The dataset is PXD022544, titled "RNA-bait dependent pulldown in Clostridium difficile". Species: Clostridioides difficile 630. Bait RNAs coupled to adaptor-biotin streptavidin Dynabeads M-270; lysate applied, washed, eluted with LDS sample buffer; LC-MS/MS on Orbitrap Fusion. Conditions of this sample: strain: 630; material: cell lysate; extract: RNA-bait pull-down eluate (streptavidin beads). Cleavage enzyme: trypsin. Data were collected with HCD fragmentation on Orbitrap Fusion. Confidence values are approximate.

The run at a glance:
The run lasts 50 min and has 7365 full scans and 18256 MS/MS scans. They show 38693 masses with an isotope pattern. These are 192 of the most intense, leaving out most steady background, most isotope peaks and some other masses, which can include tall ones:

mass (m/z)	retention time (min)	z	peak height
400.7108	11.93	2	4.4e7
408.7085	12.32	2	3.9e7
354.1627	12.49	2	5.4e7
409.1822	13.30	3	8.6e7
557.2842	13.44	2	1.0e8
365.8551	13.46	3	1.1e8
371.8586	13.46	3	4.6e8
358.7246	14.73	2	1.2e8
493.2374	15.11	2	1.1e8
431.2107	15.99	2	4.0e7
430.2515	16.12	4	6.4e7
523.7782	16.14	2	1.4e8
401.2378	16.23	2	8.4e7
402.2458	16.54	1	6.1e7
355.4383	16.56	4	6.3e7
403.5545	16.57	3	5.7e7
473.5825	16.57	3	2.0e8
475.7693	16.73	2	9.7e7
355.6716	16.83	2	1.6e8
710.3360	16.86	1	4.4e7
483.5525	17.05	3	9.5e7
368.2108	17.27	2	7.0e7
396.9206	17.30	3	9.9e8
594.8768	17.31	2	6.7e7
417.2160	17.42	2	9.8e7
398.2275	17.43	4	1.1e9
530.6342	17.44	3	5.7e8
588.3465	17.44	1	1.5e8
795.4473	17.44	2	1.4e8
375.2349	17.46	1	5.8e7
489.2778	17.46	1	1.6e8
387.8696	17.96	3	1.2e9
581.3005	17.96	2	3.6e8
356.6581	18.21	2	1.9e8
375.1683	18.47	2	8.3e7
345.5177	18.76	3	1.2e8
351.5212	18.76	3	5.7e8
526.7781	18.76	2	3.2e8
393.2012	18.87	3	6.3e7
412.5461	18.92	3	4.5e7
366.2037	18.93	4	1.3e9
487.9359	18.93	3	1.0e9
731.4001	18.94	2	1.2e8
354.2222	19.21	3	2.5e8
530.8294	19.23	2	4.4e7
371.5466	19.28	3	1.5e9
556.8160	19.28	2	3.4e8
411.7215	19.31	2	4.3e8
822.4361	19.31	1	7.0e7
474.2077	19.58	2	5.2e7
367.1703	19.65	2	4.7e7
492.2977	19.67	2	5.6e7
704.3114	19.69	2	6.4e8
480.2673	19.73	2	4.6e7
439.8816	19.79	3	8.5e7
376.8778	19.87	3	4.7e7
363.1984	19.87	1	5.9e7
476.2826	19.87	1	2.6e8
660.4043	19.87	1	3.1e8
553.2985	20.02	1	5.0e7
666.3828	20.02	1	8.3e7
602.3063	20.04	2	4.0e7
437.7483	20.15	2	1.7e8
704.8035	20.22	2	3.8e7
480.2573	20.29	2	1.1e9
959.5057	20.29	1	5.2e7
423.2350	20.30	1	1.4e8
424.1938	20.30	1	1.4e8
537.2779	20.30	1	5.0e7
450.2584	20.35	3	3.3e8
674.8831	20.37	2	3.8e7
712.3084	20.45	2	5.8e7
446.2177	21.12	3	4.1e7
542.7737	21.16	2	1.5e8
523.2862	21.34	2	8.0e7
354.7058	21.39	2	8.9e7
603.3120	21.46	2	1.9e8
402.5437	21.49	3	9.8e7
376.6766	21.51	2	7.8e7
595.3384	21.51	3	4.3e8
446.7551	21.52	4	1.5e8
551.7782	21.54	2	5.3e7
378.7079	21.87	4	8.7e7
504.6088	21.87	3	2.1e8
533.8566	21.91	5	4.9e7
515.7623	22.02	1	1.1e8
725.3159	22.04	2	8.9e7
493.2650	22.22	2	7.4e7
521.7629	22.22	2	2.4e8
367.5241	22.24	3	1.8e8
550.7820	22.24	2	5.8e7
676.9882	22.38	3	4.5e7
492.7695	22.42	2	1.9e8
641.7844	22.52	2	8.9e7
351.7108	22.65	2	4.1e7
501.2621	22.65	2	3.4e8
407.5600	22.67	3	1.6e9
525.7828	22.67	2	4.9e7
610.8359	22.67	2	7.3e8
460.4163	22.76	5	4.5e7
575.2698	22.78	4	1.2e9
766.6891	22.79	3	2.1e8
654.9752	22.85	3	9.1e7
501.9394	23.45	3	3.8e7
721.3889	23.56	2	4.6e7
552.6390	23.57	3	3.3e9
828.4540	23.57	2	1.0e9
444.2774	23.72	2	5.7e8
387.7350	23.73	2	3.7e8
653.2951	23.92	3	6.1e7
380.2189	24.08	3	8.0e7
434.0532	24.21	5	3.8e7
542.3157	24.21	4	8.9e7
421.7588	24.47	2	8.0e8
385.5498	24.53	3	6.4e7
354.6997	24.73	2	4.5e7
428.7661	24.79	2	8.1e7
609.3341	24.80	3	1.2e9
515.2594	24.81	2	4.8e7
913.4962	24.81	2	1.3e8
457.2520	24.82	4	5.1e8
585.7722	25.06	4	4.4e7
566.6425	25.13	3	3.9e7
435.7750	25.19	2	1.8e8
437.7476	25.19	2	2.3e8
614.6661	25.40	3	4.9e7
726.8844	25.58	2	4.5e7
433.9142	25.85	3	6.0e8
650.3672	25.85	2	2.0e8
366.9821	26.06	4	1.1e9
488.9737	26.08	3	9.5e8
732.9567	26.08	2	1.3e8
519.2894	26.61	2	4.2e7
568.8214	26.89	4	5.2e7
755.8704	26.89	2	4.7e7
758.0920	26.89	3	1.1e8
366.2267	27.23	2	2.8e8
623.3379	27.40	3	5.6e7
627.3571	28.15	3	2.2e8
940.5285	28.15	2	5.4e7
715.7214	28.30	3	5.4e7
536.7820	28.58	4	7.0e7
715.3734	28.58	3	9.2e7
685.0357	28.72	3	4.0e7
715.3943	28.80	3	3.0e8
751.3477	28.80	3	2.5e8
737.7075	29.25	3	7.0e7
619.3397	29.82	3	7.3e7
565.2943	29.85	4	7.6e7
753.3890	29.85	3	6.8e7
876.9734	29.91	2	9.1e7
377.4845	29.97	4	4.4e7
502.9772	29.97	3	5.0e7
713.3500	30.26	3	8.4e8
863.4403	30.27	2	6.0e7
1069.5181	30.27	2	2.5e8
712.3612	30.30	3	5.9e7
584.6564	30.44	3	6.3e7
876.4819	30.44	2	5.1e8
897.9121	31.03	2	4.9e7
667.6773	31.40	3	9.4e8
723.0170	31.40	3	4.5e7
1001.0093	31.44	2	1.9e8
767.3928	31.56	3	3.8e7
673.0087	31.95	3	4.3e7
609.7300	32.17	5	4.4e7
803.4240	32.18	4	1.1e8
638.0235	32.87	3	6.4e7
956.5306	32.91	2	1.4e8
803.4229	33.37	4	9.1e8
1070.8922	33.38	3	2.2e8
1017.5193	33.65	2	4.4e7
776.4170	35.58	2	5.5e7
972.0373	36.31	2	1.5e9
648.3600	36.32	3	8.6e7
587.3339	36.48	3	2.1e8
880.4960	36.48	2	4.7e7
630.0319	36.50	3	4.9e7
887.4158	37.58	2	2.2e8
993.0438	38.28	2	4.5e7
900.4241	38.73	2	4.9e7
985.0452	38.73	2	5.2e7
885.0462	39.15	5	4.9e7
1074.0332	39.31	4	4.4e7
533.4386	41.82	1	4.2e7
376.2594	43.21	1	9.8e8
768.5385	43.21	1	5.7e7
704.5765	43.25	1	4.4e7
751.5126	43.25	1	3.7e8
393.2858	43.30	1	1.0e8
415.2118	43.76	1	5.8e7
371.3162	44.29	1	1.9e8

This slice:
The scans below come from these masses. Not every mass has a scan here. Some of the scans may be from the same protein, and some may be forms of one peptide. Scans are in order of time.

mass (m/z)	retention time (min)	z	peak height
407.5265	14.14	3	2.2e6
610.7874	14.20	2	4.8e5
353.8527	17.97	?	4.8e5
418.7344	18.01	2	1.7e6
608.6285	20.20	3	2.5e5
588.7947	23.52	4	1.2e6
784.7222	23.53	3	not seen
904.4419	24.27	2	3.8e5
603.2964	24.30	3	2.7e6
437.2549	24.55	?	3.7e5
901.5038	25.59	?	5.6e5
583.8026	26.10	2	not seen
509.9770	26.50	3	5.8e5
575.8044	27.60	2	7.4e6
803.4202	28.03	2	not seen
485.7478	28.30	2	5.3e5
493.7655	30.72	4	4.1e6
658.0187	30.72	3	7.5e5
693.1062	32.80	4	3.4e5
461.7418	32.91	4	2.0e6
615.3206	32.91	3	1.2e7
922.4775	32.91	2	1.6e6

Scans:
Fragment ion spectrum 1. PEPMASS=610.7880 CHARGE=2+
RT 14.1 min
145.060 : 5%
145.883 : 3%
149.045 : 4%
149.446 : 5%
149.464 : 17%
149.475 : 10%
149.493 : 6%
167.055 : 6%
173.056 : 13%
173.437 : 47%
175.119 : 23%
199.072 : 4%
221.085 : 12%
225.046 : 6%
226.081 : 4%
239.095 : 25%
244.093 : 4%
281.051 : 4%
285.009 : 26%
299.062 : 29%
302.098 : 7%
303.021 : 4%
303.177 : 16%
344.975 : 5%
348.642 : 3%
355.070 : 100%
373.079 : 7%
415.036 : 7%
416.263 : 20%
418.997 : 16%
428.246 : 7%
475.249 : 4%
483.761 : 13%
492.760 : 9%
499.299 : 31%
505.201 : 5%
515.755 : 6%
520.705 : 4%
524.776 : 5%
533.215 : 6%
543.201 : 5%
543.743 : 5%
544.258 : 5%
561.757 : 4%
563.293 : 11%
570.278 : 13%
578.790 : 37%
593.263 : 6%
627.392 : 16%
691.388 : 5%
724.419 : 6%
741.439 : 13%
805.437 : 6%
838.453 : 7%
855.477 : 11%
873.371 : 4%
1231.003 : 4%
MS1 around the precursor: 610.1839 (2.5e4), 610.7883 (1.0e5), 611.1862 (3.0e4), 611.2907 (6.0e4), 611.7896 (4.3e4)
Assigned peaks:
- 175.12: y1 +R
- 303.18: y2 +Q
- 416.26: y3 +L
- 563.29: y4 +M(+15.99)
- 691.39: y5 +K
- 805.44: y6 +N
- 173.06: b2 +GD
- 302.10: b3 +E
- 499.30: y4-CH4SO
- 627.39: y5-CH4SO
- 741.44: y6-CH4SO
- 855.48: y7-CH4SO
- 515.76: y8-H2O++
- 145.06: a2
- 578.79: precursor-CH4SO++
Peptide: GDENNKM(+15.99)LQR
Confidence: almost certain
Source protein: Threonine--tRNA ligase (thrS, Q189B8)

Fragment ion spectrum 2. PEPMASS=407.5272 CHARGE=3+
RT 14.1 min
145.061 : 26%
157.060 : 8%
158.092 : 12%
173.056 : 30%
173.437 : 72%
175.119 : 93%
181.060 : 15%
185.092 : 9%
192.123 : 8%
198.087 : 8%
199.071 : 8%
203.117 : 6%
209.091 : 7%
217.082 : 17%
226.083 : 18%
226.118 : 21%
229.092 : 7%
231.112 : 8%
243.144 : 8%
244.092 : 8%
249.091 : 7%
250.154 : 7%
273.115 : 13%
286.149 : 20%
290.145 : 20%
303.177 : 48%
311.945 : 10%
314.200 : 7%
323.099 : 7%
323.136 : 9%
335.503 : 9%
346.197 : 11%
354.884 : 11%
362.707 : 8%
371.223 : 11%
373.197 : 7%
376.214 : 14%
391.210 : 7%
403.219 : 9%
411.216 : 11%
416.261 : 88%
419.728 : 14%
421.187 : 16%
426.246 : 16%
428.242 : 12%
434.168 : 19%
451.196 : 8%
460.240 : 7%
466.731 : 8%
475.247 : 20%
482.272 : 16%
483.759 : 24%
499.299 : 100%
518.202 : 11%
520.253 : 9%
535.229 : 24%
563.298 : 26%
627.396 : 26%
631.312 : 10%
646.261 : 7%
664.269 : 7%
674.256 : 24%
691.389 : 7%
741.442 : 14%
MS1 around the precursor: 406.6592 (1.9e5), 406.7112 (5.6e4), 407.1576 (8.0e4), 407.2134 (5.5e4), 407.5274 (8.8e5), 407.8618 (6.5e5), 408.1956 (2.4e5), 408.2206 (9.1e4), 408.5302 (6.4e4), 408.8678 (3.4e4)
The same neutral mass as scan 1, in a different charge state and at about the same time. Shared peaks include scan 1's b2, y1, y2, y3, y4 and y5.
Assigned peaks:
- 175.12: y1 +R
- 303.18: y2 +Q
- 416.26: y3 +L
- 563.30: y4 +M(+15.99)
- 691.39: y5 +K
- 346.20: y5++
- 403.22: y6++ +N
- 460.24: y7++ +N
- 173.06: b2 +GD
- 158.09: y1-NH3
- 286.15: y2-NH3
- 499.30: y4-CH4SO
- 627.40: y5-CH4SO
- 314.20: y5-CH4SO++
- 371.22: y6-CH4SO++
- 428.24: y7-CH4SO++
- 451.20: b8-NH3++
- 145.06: a2
Peptide: GDENNKM(+15.99)LQR
Confidence: almost certain
Source protein: Threonine--tRNA ligase (thrS, Q189B8)

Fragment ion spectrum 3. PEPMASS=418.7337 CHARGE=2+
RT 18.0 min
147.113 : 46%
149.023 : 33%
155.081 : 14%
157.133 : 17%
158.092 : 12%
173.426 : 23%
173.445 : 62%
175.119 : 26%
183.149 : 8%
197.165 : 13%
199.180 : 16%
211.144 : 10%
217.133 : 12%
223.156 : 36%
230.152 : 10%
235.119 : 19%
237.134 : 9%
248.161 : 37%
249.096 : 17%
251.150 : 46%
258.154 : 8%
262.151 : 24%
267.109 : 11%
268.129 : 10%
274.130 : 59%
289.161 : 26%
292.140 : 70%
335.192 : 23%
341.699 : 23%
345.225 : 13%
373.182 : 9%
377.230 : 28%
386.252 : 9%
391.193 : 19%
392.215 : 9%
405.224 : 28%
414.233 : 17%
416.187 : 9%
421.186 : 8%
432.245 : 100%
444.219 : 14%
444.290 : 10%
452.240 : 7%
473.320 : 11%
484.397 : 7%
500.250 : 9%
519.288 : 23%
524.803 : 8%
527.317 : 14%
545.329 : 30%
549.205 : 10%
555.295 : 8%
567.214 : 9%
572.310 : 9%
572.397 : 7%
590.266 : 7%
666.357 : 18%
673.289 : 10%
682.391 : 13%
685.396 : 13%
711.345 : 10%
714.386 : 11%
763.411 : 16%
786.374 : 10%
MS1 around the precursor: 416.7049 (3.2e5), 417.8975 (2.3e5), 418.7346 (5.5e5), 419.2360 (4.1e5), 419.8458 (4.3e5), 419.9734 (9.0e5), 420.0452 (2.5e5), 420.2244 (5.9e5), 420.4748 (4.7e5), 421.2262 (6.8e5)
Assigned peaks:
- 147.11: y1 +K
- 248.16: y2 +T
- 335.19: y3 +S
- 432.25: y4 +P
- 545.33: y5 +L
- 682.39: y6 +H
- 341.70: y6++
- 155.08: b2 +GP
- 292.14: b3 +H
- 405.22: b4 +L
- 230.15: y2-H2O
- 414.23: y4-H2O
- 527.32: y5-H2O
- 274.13: b3-H2O
- 377.23: a4
Peptide: GPHLPSTK
Confidence: almost certain
Source protein: Threonine--tRNA ligase (thrS, Q189B8)

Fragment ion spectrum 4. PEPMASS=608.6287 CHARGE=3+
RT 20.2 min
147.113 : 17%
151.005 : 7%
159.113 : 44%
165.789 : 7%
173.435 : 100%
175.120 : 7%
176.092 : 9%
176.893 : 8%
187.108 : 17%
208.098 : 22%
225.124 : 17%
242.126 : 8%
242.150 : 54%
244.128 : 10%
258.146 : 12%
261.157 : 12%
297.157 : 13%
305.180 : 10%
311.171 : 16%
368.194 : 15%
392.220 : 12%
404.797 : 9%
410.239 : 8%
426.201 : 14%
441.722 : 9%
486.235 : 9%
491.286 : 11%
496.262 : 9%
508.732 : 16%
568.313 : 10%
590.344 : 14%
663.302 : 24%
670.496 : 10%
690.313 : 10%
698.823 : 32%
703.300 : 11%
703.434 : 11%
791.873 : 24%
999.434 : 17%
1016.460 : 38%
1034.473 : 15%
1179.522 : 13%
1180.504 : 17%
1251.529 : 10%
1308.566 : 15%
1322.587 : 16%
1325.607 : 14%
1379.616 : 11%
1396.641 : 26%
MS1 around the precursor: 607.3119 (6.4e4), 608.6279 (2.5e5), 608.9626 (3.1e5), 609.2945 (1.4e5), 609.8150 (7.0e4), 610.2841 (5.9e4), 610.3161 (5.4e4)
Assigned peaks:
- 147.11: y1 +K
- 261.16: y2 +N
- 1034.47: y8
- 1325.61: y11 +GAY
- 663.30: y11++
- 1396.64: y12 +A
- 698.82: y12++
- 791.87: y14++ +SV
- 242.15: b2 +LQ
- 244.13: y2-NH3
- 486.24: y4-H2O
- 1016.46: y8-H2O
- 508.73: y8-H2O++
- 1179.52: y9-H2O
- 1180.50: y9-NH3
- 1251.53: y10-NH3
- 1308.57: y11-NH3
- 1379.62: y12-NH3
- 690.31: y12-NH3++
- 225.12: b2-NH3
- 311.17: b3-H2O
- 410.24: b4-H2O
- 159.11: internal SV-CO
- 187.11: internal SV
- 258.15: internal SVA
Peptide: LQSVAGAYW(+15.99)RGDENNK
Confidence: less likely
Source protein: Threonine--tRNA ligase (thrS, Q189B8), if the peptide is right

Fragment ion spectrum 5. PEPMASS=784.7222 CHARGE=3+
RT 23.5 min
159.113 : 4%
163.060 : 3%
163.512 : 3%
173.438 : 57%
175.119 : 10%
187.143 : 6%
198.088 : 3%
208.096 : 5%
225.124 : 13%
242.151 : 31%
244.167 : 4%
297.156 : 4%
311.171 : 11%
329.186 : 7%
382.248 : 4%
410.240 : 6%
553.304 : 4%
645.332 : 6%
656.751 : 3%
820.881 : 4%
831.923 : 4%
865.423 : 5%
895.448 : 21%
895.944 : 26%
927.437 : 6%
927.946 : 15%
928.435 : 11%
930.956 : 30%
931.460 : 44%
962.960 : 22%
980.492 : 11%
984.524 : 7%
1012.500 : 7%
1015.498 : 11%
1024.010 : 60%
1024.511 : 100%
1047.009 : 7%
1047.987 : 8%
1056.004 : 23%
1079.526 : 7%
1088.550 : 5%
Assigned peaks:
- 175.12: y1 +R
- 927.44: y15++
- 962.96: y16++ +A
- 1012.50: y17++ +V
- 1056.00: y18++ +S
- 242.15: b2 +LQ
- 329.19: b3 +S
- 895.45: b16++
- 984.52: y8-CH4SO
- 930.96: y16-CH4SO++
- 980.49: y17-CH4SO++
- 1024.01: y18-CH4SO++
- 1047.01: y18-H2O++
- 225.12: b2-NH3
- 311.17: b3-H2O
- 410.24: b4-H2O
- 895.94: b16++ M+1
- 931.46: y16-CH4SO++ M+1
- 1024.51: y18-CH4SO++ M+1
Peptide: LQSVAGAYWRGDENNKM(+15.99)LQR
Confidence: highly likely
Source protein: Threonine--tRNA ligase (thrS, Q189B8)

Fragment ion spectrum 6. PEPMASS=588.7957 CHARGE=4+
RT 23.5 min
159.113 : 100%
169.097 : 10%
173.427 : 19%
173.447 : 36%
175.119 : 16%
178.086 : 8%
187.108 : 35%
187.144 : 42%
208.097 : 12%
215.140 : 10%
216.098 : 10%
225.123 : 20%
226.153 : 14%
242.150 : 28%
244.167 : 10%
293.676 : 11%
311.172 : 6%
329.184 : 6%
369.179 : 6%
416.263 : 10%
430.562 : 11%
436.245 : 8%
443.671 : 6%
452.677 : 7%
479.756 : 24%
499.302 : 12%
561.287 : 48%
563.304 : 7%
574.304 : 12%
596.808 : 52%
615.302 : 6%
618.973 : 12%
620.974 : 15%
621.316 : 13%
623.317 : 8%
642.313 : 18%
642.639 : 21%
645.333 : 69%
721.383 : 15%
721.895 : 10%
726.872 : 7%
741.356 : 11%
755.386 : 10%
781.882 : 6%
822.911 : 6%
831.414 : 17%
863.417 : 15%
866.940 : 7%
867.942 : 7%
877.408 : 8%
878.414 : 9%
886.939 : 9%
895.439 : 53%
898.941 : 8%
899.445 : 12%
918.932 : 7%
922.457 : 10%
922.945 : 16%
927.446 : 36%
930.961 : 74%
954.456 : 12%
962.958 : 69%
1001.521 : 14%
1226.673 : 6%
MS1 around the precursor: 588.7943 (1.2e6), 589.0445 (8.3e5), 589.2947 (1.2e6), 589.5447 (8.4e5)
The same neutral mass as scan 5, in a different charge state and at about the same time. Recurring here: that scan's b2, b3, b16++, y1, y15++ and y16++.
Assigned peaks:
- 175.12: y1 +R
- 416.26: y3 +LQ
- 563.30: y4 +M(+15.99)
- 781.88: y12++
- 863.42: y13++ +Y
- 898.94: y14++ +A
- 927.45: y15++ +G
- 962.96: y16++ +A
- 642.31: y16+++
- 242.15: b2 +LQ
- 329.18: b3 +S
- 895.44: b16++
- 499.30: y4-CH4SO
- 831.41: y13-CH4SO++
- 918.93: y15-NH3++
- 930.96: y16-CH4SO++
- 954.46: y16-NH3++
- 225.12: b2-NH3
- 311.17: b3-H2O
- 886.94: b16-NH3++
- 899.45: y14++ M+1
Peptide: LQSVAGAYWRGDENNKM(+15.99)LQR
Confidence: almost certain
Source protein: Threonine--tRNA ligase (thrS, Q189B8)

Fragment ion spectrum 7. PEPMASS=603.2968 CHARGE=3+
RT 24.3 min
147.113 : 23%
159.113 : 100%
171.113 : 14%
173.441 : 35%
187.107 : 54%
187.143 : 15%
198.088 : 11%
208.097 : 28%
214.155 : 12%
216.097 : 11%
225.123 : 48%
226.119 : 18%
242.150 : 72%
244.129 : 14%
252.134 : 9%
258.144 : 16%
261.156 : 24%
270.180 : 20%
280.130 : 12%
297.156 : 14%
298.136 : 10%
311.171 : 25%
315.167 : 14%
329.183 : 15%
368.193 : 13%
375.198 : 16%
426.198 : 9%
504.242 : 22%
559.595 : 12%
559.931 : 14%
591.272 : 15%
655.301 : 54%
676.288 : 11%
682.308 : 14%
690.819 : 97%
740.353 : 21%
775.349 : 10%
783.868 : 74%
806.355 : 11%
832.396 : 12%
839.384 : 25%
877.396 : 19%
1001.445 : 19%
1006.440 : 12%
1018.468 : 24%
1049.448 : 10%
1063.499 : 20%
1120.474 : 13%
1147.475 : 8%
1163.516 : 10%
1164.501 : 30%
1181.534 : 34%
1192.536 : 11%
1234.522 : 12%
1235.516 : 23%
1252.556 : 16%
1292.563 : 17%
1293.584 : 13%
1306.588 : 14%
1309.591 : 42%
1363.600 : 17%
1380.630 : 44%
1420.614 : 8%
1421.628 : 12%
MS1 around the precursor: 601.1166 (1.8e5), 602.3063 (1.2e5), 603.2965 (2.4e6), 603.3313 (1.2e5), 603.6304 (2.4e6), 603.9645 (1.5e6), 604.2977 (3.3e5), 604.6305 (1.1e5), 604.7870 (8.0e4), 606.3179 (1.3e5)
Compared with scan 5, this peptide measures about 544.28 Da lighter. Shared peaks include that scan's b2 and b3. Moved by the same mass, divided by the ion's charge: scan 5's y15++ to 655.30 (y11++ here), y16++ to 690.82 (y12++ here), y17++ to 740.35 (y13++ here), y18++ to 783.87 (y14++ here).
Assigned peaks:
- 147.11: y1 +K
- 261.16: y2 +N
- 375.20: y3 +N
- 504.24: y4 +E
- 676.29: y6 +GD
- 832.40: y7 +R
- 1018.47: y8 +W
- 1181.53: y9 +Y
- 591.27: y9++
- 1309.59: y11 +GA
- 655.30: y11++
- 1380.63: y12 +A
- 690.82: y12++
- 740.35: y13++ +V
- 783.87: y14++ +S
- 242.15: b2 +LQ
- 329.18: b3 +S
- 244.13: y2-NH3
- 1001.45: y8-NH3
- 1163.52: y9-H2O
- 1164.50: y9-NH3
- 1292.56: y11-NH3
- 1363.60: y12-NH3
- 682.31: y12-NH3++
- 775.35: y14-NH3++
- 839.38: y15-NH3++
- 225.12: b2-NH3
- 311.17: b3-H2O
- 214.16: a2
- 159.11: internal SV-CO
- 171.11: internal VA
- 187.11: internal SV
- 198.09: internal QS-H2O
- 216.10: internal QS
- 258.14: internal SVA
- 297.16: internal QSV-H2O
- 315.17: internal QSV
Peptide: LQSVAGAYWRGDENNK
Confidence: almost certain
Source protein: Threonine--tRNA ligase (thrS, Q189B8)

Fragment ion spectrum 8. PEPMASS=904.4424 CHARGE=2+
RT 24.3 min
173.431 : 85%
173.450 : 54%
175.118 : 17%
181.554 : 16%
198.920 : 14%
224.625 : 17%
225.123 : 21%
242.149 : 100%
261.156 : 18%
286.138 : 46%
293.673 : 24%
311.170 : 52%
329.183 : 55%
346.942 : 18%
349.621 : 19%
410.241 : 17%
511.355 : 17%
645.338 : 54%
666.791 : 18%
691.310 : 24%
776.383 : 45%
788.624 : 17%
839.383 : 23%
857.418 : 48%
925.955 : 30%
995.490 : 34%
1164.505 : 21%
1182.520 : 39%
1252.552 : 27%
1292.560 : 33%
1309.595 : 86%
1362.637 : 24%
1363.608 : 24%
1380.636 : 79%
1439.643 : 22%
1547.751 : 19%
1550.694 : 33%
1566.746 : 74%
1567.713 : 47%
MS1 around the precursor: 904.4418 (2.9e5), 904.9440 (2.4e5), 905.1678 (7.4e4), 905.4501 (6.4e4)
The same neutral mass as scan 7, in a different charge state and at about the same time. Shared peaks include that scan's b2, b3, y2, y11 and y12.
Assigned peaks:
- 261.16: y2 +NK
- 1252.55: y10
- 1309.60: y11 +G
- 1380.64: y12 +A
- 1566.75: y14 +SV
- 242.15: b2 +LQ
- 329.18: b3 +S
- 1547.75: b14
- 1164.51: y9-NH3
- 1292.56: y11-NH3
- 1362.64: y12-H2O
- 1363.61: y12-NH3
- 839.38: y15-NH3++
- 225.12: b2-NH3
- 311.17: b3-H2O
- 410.24: b4-H2O
Peptide: LQSVAGAYWRGDENNK
Confidence: highly likely
Source protein: Threonine--tRNA ligase (thrS, Q189B8)

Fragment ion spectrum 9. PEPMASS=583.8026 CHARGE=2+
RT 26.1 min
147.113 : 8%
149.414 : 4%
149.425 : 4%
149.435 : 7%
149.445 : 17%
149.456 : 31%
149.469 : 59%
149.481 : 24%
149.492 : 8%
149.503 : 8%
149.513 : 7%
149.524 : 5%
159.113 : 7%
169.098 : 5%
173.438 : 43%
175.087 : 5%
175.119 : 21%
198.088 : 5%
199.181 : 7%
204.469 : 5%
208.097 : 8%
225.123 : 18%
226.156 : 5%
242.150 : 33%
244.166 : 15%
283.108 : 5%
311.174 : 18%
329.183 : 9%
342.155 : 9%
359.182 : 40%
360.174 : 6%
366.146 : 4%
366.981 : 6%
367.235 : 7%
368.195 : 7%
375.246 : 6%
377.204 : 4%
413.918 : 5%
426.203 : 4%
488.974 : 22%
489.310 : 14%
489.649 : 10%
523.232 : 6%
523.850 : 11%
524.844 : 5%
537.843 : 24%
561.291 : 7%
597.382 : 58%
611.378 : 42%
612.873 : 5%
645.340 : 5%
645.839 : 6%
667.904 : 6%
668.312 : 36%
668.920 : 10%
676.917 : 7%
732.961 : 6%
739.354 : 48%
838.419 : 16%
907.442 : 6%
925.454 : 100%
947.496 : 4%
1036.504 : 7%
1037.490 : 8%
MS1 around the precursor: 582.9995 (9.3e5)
Relative to scan 5, the neutral mass is about 1185.55 Da lighter. Shared peaks include scan 5's b2, b3 and y1.
Assigned peaks:
- 175.12: y1 +R
- 668.31: y5
- 739.35: y6 +A
- 838.42: y7 +V
- 925.45: y8 +S
- 242.15: b2 +LQ
- 329.18: b3 +S
- 359.18: y2-H2O
- 523.23: y3-NH3
- 907.44: y8-H2O
- 225.12: b2-NH3
- 311.17: b3-H2O
Peptide: LQSVAGAYW(+15.99)R
Confidence: more likely than not
Source protein: Threonine--tRNA ligase (thrS, Q189B8), if the peptide is right

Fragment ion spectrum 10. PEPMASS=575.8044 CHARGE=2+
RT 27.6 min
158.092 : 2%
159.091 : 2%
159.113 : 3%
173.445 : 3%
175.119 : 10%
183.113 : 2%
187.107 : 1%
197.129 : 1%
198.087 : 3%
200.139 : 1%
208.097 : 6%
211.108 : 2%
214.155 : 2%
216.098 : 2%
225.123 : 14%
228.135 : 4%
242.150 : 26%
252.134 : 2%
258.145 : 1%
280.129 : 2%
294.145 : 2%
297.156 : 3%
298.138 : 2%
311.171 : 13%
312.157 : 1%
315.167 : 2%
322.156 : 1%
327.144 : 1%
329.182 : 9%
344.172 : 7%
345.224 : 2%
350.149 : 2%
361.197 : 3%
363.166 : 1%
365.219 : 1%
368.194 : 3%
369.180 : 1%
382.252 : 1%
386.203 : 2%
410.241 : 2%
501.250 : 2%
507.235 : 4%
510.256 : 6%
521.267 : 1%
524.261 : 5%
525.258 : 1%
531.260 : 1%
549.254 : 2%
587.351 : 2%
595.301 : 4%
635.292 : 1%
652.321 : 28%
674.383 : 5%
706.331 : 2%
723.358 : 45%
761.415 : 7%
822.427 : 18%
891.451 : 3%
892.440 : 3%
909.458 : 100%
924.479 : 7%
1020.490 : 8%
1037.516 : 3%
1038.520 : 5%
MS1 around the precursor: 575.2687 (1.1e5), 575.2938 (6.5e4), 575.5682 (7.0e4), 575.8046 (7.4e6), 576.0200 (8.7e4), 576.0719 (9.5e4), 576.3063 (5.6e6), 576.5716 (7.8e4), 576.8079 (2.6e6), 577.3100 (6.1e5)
Relative to scan 7, the neutral mass is about 657.27 Da lighter. Shared peaks include scan 7's b2 and b3. Shifted by that mass: that scan's y7 to 175.12 (y1 here), y8 to 361.20 (y2 here), y9 to 524.26 (y3 here), y11 to 652.32 (y5 here), y12 to 723.36 (y6 here).
Assigned peaks:
- 175.12: y1 +R
- 361.20: y2 +W
- 524.26: y3 +Y
- 595.30: y4 +A
- 652.32: y5 +G
- 723.36: y6 +A
- 822.43: y7 +V
- 909.46: y8 +S
- 1037.52: y9 +Q
- 242.15: b2 +LQ
- 329.18: b3 +S
- 158.09: y1-NH3
- 344.17: y2-NH3
- 507.24: y3-NH3
- 635.29: y5-NH3
- 706.33: y6-NH3
- 891.45: y8-H2O
- 892.44: y8-NH3
- 1020.49: y9-NH3
- 510.26: y9-H2O++
- 225.12: b2-NH3
- 311.17: b3-H2O
- 312.16: b3-NH3
- 410.24: b4-H2O
- 214.16: a2
- 159.11: internal SV-CO
- 187.11: internal SV
- 198.09: internal QS-H2O
- 216.10: internal QS
- 228.14: internal VAG
- 258.15: internal SVA
- 297.16: internal QSV-H2O
- 315.17: internal QSV
- 322.16: internal YW-CO
- 350.15: internal YW
- 363.17: internal AGAY
- 386.20: internal QSVA
- 159.09: immonium W
Peptide: LQSVAGAYWR
Confidence: almost certain
Source protein: Threonine--tRNA ligase (thrS, Q189B8)

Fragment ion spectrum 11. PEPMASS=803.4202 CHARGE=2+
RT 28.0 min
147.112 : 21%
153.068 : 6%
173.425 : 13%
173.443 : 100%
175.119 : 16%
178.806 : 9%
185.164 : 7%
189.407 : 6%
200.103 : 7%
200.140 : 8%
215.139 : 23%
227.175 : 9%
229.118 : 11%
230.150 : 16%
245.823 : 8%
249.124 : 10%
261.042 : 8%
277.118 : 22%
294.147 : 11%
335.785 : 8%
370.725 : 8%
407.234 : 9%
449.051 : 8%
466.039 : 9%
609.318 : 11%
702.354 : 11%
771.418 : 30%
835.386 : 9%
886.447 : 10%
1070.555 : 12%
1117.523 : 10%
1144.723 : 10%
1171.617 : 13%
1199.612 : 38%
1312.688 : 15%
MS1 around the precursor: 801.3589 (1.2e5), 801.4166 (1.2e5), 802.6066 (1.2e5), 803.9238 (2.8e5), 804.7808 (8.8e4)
Assigned peaks:
- 147.11: y1 +K
- 294.15: y2 +M(+15.99)
- 407.23: y3 +L
- 277.12: b2 +FE
- 886.45: b7
- 1070.56: b9 +AL
- 1199.61: b10 +E
- 1312.69: b11 +L
- 230.15: y2-CH4SO
- 249.12: a2
- 1171.62: a10
- 771.42: precursor-CH4SO++
Peptide: FELPRNEALELM(+15.99)K
Confidence: almost certain
Source protein: Threonine--tRNA ligase (thrS, Q189B8)

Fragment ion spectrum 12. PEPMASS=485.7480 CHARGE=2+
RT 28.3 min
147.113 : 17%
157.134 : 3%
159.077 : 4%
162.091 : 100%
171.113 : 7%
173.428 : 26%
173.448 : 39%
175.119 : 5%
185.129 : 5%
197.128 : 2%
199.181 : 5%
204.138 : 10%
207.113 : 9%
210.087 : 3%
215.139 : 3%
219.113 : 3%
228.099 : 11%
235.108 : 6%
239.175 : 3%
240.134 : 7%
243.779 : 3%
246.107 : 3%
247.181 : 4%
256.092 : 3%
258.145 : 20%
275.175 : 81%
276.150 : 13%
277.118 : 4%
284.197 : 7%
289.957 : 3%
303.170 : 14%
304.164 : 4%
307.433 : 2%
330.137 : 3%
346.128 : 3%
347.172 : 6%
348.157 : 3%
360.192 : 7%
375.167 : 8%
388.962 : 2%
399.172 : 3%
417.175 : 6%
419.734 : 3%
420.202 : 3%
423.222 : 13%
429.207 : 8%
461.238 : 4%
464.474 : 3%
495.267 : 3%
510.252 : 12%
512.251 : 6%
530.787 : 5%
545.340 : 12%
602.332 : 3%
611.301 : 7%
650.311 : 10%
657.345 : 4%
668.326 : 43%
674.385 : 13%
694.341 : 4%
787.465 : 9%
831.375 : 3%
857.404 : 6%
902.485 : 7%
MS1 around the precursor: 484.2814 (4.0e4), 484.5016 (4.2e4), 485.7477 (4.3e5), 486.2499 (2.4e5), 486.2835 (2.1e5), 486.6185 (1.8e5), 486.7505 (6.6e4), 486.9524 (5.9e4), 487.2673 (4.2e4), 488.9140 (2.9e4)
Assigned peaks:
- 147.11: y1 +K
- 423.22: y3 +FE
- 510.25: y4 +S
- 611.30: y5 +T
- 668.33: y6 +G
- 831.38: y7 +Y
- 303.17: b2 +(+26.02)-IY
- 360.19: b3 +G
- 461.24: b4 +T
- 258.15: y2-H2O
- 650.31: y6-H2O
- 275.18: a2
- 228.10: internal GTS-H2O
- 246.11: internal GTS
Peptide: (+26.02)-IYGTSFEK
Confidence: more likely than not
Source protein: Threonine--tRNA ligase (thrS, Q189B8), if the peptide is right

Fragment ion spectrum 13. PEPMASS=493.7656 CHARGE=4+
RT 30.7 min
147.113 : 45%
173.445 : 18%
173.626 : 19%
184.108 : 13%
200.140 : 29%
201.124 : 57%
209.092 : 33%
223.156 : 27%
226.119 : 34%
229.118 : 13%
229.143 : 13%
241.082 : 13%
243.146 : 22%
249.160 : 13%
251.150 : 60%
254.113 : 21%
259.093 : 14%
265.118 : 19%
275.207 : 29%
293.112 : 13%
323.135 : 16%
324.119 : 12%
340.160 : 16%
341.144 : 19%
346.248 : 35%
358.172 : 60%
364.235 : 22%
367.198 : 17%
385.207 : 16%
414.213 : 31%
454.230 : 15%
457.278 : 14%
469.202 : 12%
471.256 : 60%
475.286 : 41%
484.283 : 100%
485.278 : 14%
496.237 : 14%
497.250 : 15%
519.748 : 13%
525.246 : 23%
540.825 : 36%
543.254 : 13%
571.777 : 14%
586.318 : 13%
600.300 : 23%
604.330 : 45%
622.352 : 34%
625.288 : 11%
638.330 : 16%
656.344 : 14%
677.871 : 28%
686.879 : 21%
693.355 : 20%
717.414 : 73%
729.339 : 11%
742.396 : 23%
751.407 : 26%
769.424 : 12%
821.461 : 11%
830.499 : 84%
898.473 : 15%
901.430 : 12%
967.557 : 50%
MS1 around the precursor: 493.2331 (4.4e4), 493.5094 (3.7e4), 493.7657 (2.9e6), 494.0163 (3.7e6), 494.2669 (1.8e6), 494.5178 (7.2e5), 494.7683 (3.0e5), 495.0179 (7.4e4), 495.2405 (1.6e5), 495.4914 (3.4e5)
Assigned peaks:
- 147.11: y1 +K
- 275.21: y2 +K
- 346.25: y3 +A
- 173.63: y3++
- 475.29: y4 +E
- 604.33: y5 +E
- 717.41: y6 +L
- 830.50: y7 +L
- 967.56: y8 +H
- 484.28: y8++
- 540.83: y9++ +L
- 622.35: y10++ +Y
- 686.88: y11++ +E
- 243.15: b2 +NK
- 358.17: b3 +D
- 471.26: b4 +L
- 600.30: b5 +E
- 729.34: b6 +E
- 571.78: b9++ +YLH
- 457.28: y4-H2O
- 229.14: y4-H2O++
- 586.32: y5-H2O
- 677.87: y11-H2O++
- 742.40: y12-H2O++
- 226.12: b2-NH3
- 340.16: b3-H2O
- 341.14: b3-NH3
- 454.23: b4-NH3
- 200.14: internal AK
- 201.12: internal DL-CO
- 223.16: internal LH-CO
- 229.12: internal DL
- 241.08: internal EE-H2O
- 251.15: internal LH
- 259.09: internal EE
- 265.12: internal EY-CO
- 293.11: internal EY
- 364.24: internal LHL
- 414.21: internal YLH
- 543.25: internal EYLH
Peptide: NKDLEEYLHLLEEAKK
Confidence: almost certain
Source protein: Threonine--tRNA ligase (thrS, Q189B8)

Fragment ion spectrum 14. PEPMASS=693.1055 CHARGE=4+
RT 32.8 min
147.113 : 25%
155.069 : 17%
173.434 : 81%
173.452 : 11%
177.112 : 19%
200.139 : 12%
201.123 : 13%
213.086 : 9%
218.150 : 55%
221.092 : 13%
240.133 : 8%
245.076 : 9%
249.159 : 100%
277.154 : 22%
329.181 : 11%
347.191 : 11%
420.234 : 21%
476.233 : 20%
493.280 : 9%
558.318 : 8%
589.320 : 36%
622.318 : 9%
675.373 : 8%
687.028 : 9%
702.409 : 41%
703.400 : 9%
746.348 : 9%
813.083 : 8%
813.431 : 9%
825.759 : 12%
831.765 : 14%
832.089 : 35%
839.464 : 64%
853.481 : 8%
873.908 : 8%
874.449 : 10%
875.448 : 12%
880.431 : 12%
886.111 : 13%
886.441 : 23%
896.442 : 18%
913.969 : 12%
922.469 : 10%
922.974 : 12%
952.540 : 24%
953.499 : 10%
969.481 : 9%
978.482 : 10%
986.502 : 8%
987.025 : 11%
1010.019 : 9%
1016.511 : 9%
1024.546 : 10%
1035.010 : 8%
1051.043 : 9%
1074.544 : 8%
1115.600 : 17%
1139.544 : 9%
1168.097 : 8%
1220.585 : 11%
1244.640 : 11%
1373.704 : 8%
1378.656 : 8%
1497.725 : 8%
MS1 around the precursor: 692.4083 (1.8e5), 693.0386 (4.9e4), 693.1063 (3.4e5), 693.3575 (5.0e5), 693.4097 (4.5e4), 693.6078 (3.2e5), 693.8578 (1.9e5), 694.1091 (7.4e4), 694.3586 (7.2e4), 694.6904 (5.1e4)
Assigned peaks:
- 147.11: y1 +K
- 218.15: y2 +A
- 347.19: y3 +E
- 476.23: y4 +E
- 589.32: y5 +L
- 702.41: y6 +L
- 839.46: y7 +H
- 420.23: y7++
- 952.54: y8 +L
- 1115.60: y9 +Y
- 558.32: y9++
- 1244.64: y10 +E
- 1373.70: y11 +E
- 922.47: y15++
- 1051.04: y17++ +EK
- 1168.10: y19++ +SF
- 831.77: y21+++ +GT
- 886.11: y22+++ +Y
- 277.15: b2 +IY
- 200.14: y2-H2O
- 201.12: y2-NH3
- 329.18: y3-H2O
- 913.97: y15-NH3++
- 249.16: a2
- 221.09: internal YG
- 493.28: internal HLLE
- 886.44: y22+++ M+1
- 922.97: y15++ M+1
Peptide: IYGTSFEKNKDLEEYLHLLEEAK
Confidence: almost certain
Source protein: Threonine--tRNA ligase (thrS, Q189B8)

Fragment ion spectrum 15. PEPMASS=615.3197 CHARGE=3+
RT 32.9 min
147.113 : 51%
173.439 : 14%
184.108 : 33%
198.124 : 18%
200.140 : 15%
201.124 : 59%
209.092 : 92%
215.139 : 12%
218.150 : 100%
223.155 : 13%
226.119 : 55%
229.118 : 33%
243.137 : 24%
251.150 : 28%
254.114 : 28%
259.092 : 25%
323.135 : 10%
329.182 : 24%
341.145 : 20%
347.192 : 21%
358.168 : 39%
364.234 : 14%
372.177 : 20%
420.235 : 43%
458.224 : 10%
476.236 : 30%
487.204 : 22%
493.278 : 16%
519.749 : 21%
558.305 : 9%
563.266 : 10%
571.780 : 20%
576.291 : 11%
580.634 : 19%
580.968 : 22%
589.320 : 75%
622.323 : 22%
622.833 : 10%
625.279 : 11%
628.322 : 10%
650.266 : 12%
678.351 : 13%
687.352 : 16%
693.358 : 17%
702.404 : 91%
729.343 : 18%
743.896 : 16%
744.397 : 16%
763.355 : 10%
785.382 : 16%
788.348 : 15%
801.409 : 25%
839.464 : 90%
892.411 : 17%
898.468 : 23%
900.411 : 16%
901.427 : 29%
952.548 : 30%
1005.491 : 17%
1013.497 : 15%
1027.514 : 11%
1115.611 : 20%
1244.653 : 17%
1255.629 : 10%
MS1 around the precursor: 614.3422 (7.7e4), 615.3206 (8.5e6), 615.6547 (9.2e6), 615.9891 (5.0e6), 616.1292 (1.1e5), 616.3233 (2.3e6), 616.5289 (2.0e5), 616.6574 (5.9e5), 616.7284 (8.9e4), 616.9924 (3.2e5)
Compared with scan 13, the neutral mass is about 128.10 Da lighter. Shared peaks include that scan's b6, b9++ and y1. Shifted by that mass: that scan's y3 to 218.15 (y2 here), y4 to 347.19 (y3 here), y5 to 476.24 (y4 here), y6 to 589.32 (y5 here), y7 to 702.40 (y6 here).
Assigned peaks:
- 147.11: y1 +K
- 218.15: y2 +A
- 347.19: y3 +E
- 476.24: y4 +E
- 589.32: y5 +L
- 702.40: y6 +L
- 839.46: y7 +H
- 420.24: y7++
- 952.55: y8 +L
- 1115.61: y9 +Y
- 558.31: y9++
- 1244.65: y10 +E
- 622.83: y10++
- 687.35: y11++ +E
- 743.90: y12++ +L
- 801.41: y13++ +D
- 729.34: b6
- 892.41: b7 +Y
- 1005.49: b8 +L
- 571.78: b9++ +H
- 1255.63: b10 +L
- 628.32: b10++
- 200.14: y2-H2O
- 201.12: y2-NH3
- 329.18: y3-H2O
- 458.22: y4-H2O
- 678.35: y11-H2O++
- 226.12: b2-NH3
- 341.15: b3-NH3
- 563.27: b9-NH3++
- 223.16: internal LH-CO
- 229.12: internal DL
- 251.15: internal LH
- 259.09: internal EE
- 364.23: internal LHL
- 372.18: internal LEE
- 487.20: internal DLEE
- 493.28: internal HLLE
- 744.40: y12++ M+1
Peptide: NKDLEEYLHLLEEAK
Confidence: almost certain
Source protein: Threonine--tRNA ligase (thrS, Q189B8)

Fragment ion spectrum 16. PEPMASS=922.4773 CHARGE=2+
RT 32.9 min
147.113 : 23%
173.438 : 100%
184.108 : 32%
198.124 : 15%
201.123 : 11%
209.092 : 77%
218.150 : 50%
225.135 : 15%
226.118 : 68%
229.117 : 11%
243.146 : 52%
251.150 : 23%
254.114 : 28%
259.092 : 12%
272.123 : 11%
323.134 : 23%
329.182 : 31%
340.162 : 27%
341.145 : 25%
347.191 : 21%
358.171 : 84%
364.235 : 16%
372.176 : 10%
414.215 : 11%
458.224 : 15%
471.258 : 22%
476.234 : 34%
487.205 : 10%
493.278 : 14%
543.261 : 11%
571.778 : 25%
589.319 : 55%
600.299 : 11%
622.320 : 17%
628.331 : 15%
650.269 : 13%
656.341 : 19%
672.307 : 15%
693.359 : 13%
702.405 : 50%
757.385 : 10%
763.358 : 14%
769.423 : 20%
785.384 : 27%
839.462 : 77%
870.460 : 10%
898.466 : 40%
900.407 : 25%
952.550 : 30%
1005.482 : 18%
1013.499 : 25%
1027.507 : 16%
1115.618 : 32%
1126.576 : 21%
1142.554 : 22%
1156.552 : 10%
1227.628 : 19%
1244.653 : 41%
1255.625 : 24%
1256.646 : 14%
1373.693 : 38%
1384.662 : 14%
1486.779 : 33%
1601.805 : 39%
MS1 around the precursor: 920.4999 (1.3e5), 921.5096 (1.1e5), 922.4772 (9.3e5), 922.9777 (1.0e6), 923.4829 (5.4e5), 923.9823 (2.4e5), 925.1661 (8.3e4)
Same neutral mass as scan 15, at another charge and at about the same time. Shared peaks include scan 15's y3, y4, y5, y6, y7, y8, y9 and y10.
Assigned peaks:
- 147.11: y1 +K
- 218.15: y2 +A
- 347.19: y3 +E
- 476.23: y4 +E
- 589.32: y5 +L
- 702.41: y6 +L
- 839.46: y7 +H
- 952.55: y8 +L
- 1115.62: y9 +Y
- 1244.65: y10 +E
- 1373.69: y11 +E
- 1486.78: y12 +L
- 1601.81: y13 +D
- 243.15: b2 +NK
- 358.17: b3 +D
- 471.26: b4 +L
- 600.30: b5 +E
- 1005.48: b8 +EYL
- 1142.55: b9 +H
- 571.78: b9++
- 1255.63: b10 +L
- 201.12: y2-NH3
- 329.18: y3-H2O
- 458.22: y4-H2O
- 1227.63: y10-NH3
- 225.14: b2-H2O
- 226.12: b2-NH3
- 340.16: b3-H2O
- 341.15: b3-NH3
- 229.12: internal DL
- 251.15: internal LH
- 259.09: internal EE
- 364.24: internal LHL
- 372.18: internal LEE
- 414.22: internal YLH
- 487.21: internal DLEE
- 493.28: internal HLLE
Peptide: NKDLEEYLHLLEEAK
Confidence: almost certain
Source protein: Threonine--tRNA ligase (thrS, Q189B8)

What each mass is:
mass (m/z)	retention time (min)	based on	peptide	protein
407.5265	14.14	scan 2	GDENNKM(+15.99)LQR	thrS
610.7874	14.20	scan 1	GDENNKM(+15.99)LQR	thrS
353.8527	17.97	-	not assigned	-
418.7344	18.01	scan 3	GPHLPSTK	thrS
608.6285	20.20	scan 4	LQSVAGAYW(+15.99)RGDENNK (only a guess)	thrS, if the peptide is right
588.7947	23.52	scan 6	LQSVAGAYWRGDENNKM(+15.99)LQR	thrS
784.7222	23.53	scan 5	LQSVAGAYWRGDENNKM(+15.99)LQR	thrS
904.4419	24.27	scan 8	LQSVAGAYWRGDENNK	thrS
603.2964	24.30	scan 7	LQSVAGAYWRGDENNK	thrS
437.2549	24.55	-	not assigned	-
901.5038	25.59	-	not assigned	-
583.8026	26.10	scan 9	LQSVAGAYW(+15.99)R (uncertain)	thrS, if the peptide is right
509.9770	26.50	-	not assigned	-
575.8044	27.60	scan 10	LQSVAGAYWR	thrS
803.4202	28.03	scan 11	FELPRNEALELM(+15.99)K	thrS
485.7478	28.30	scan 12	(+26.02)-IYGTSFEK (uncertain)	thrS, if the peptide is right
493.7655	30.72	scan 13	NKDLEEYLHLLEEAKK	thrS
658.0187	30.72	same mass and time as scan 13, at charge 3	NKDLEEYLHLLEEAKK	thrS
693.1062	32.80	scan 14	IYGTSFEKNKDLEEYLHLLEEAK	thrS
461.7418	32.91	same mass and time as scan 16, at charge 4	NKDLEEYLHLLEEAK	thrS
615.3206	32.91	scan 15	NKDLEEYLHLLEEAK	thrS
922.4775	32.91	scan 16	NKDLEEYLHLLEEAK	thrS

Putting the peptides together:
- Scans 1, 2, 3, 5, 6, 7, 8, 10, 11, 13, 14, 15 and 16: 9 peptides of Threonine--tRNA ligase (thrS, Q189B8). These scans cover residues 137-149, 183-190 and 197-240 of its 639 residues. Scans 4, 9 and 12 may belong here too.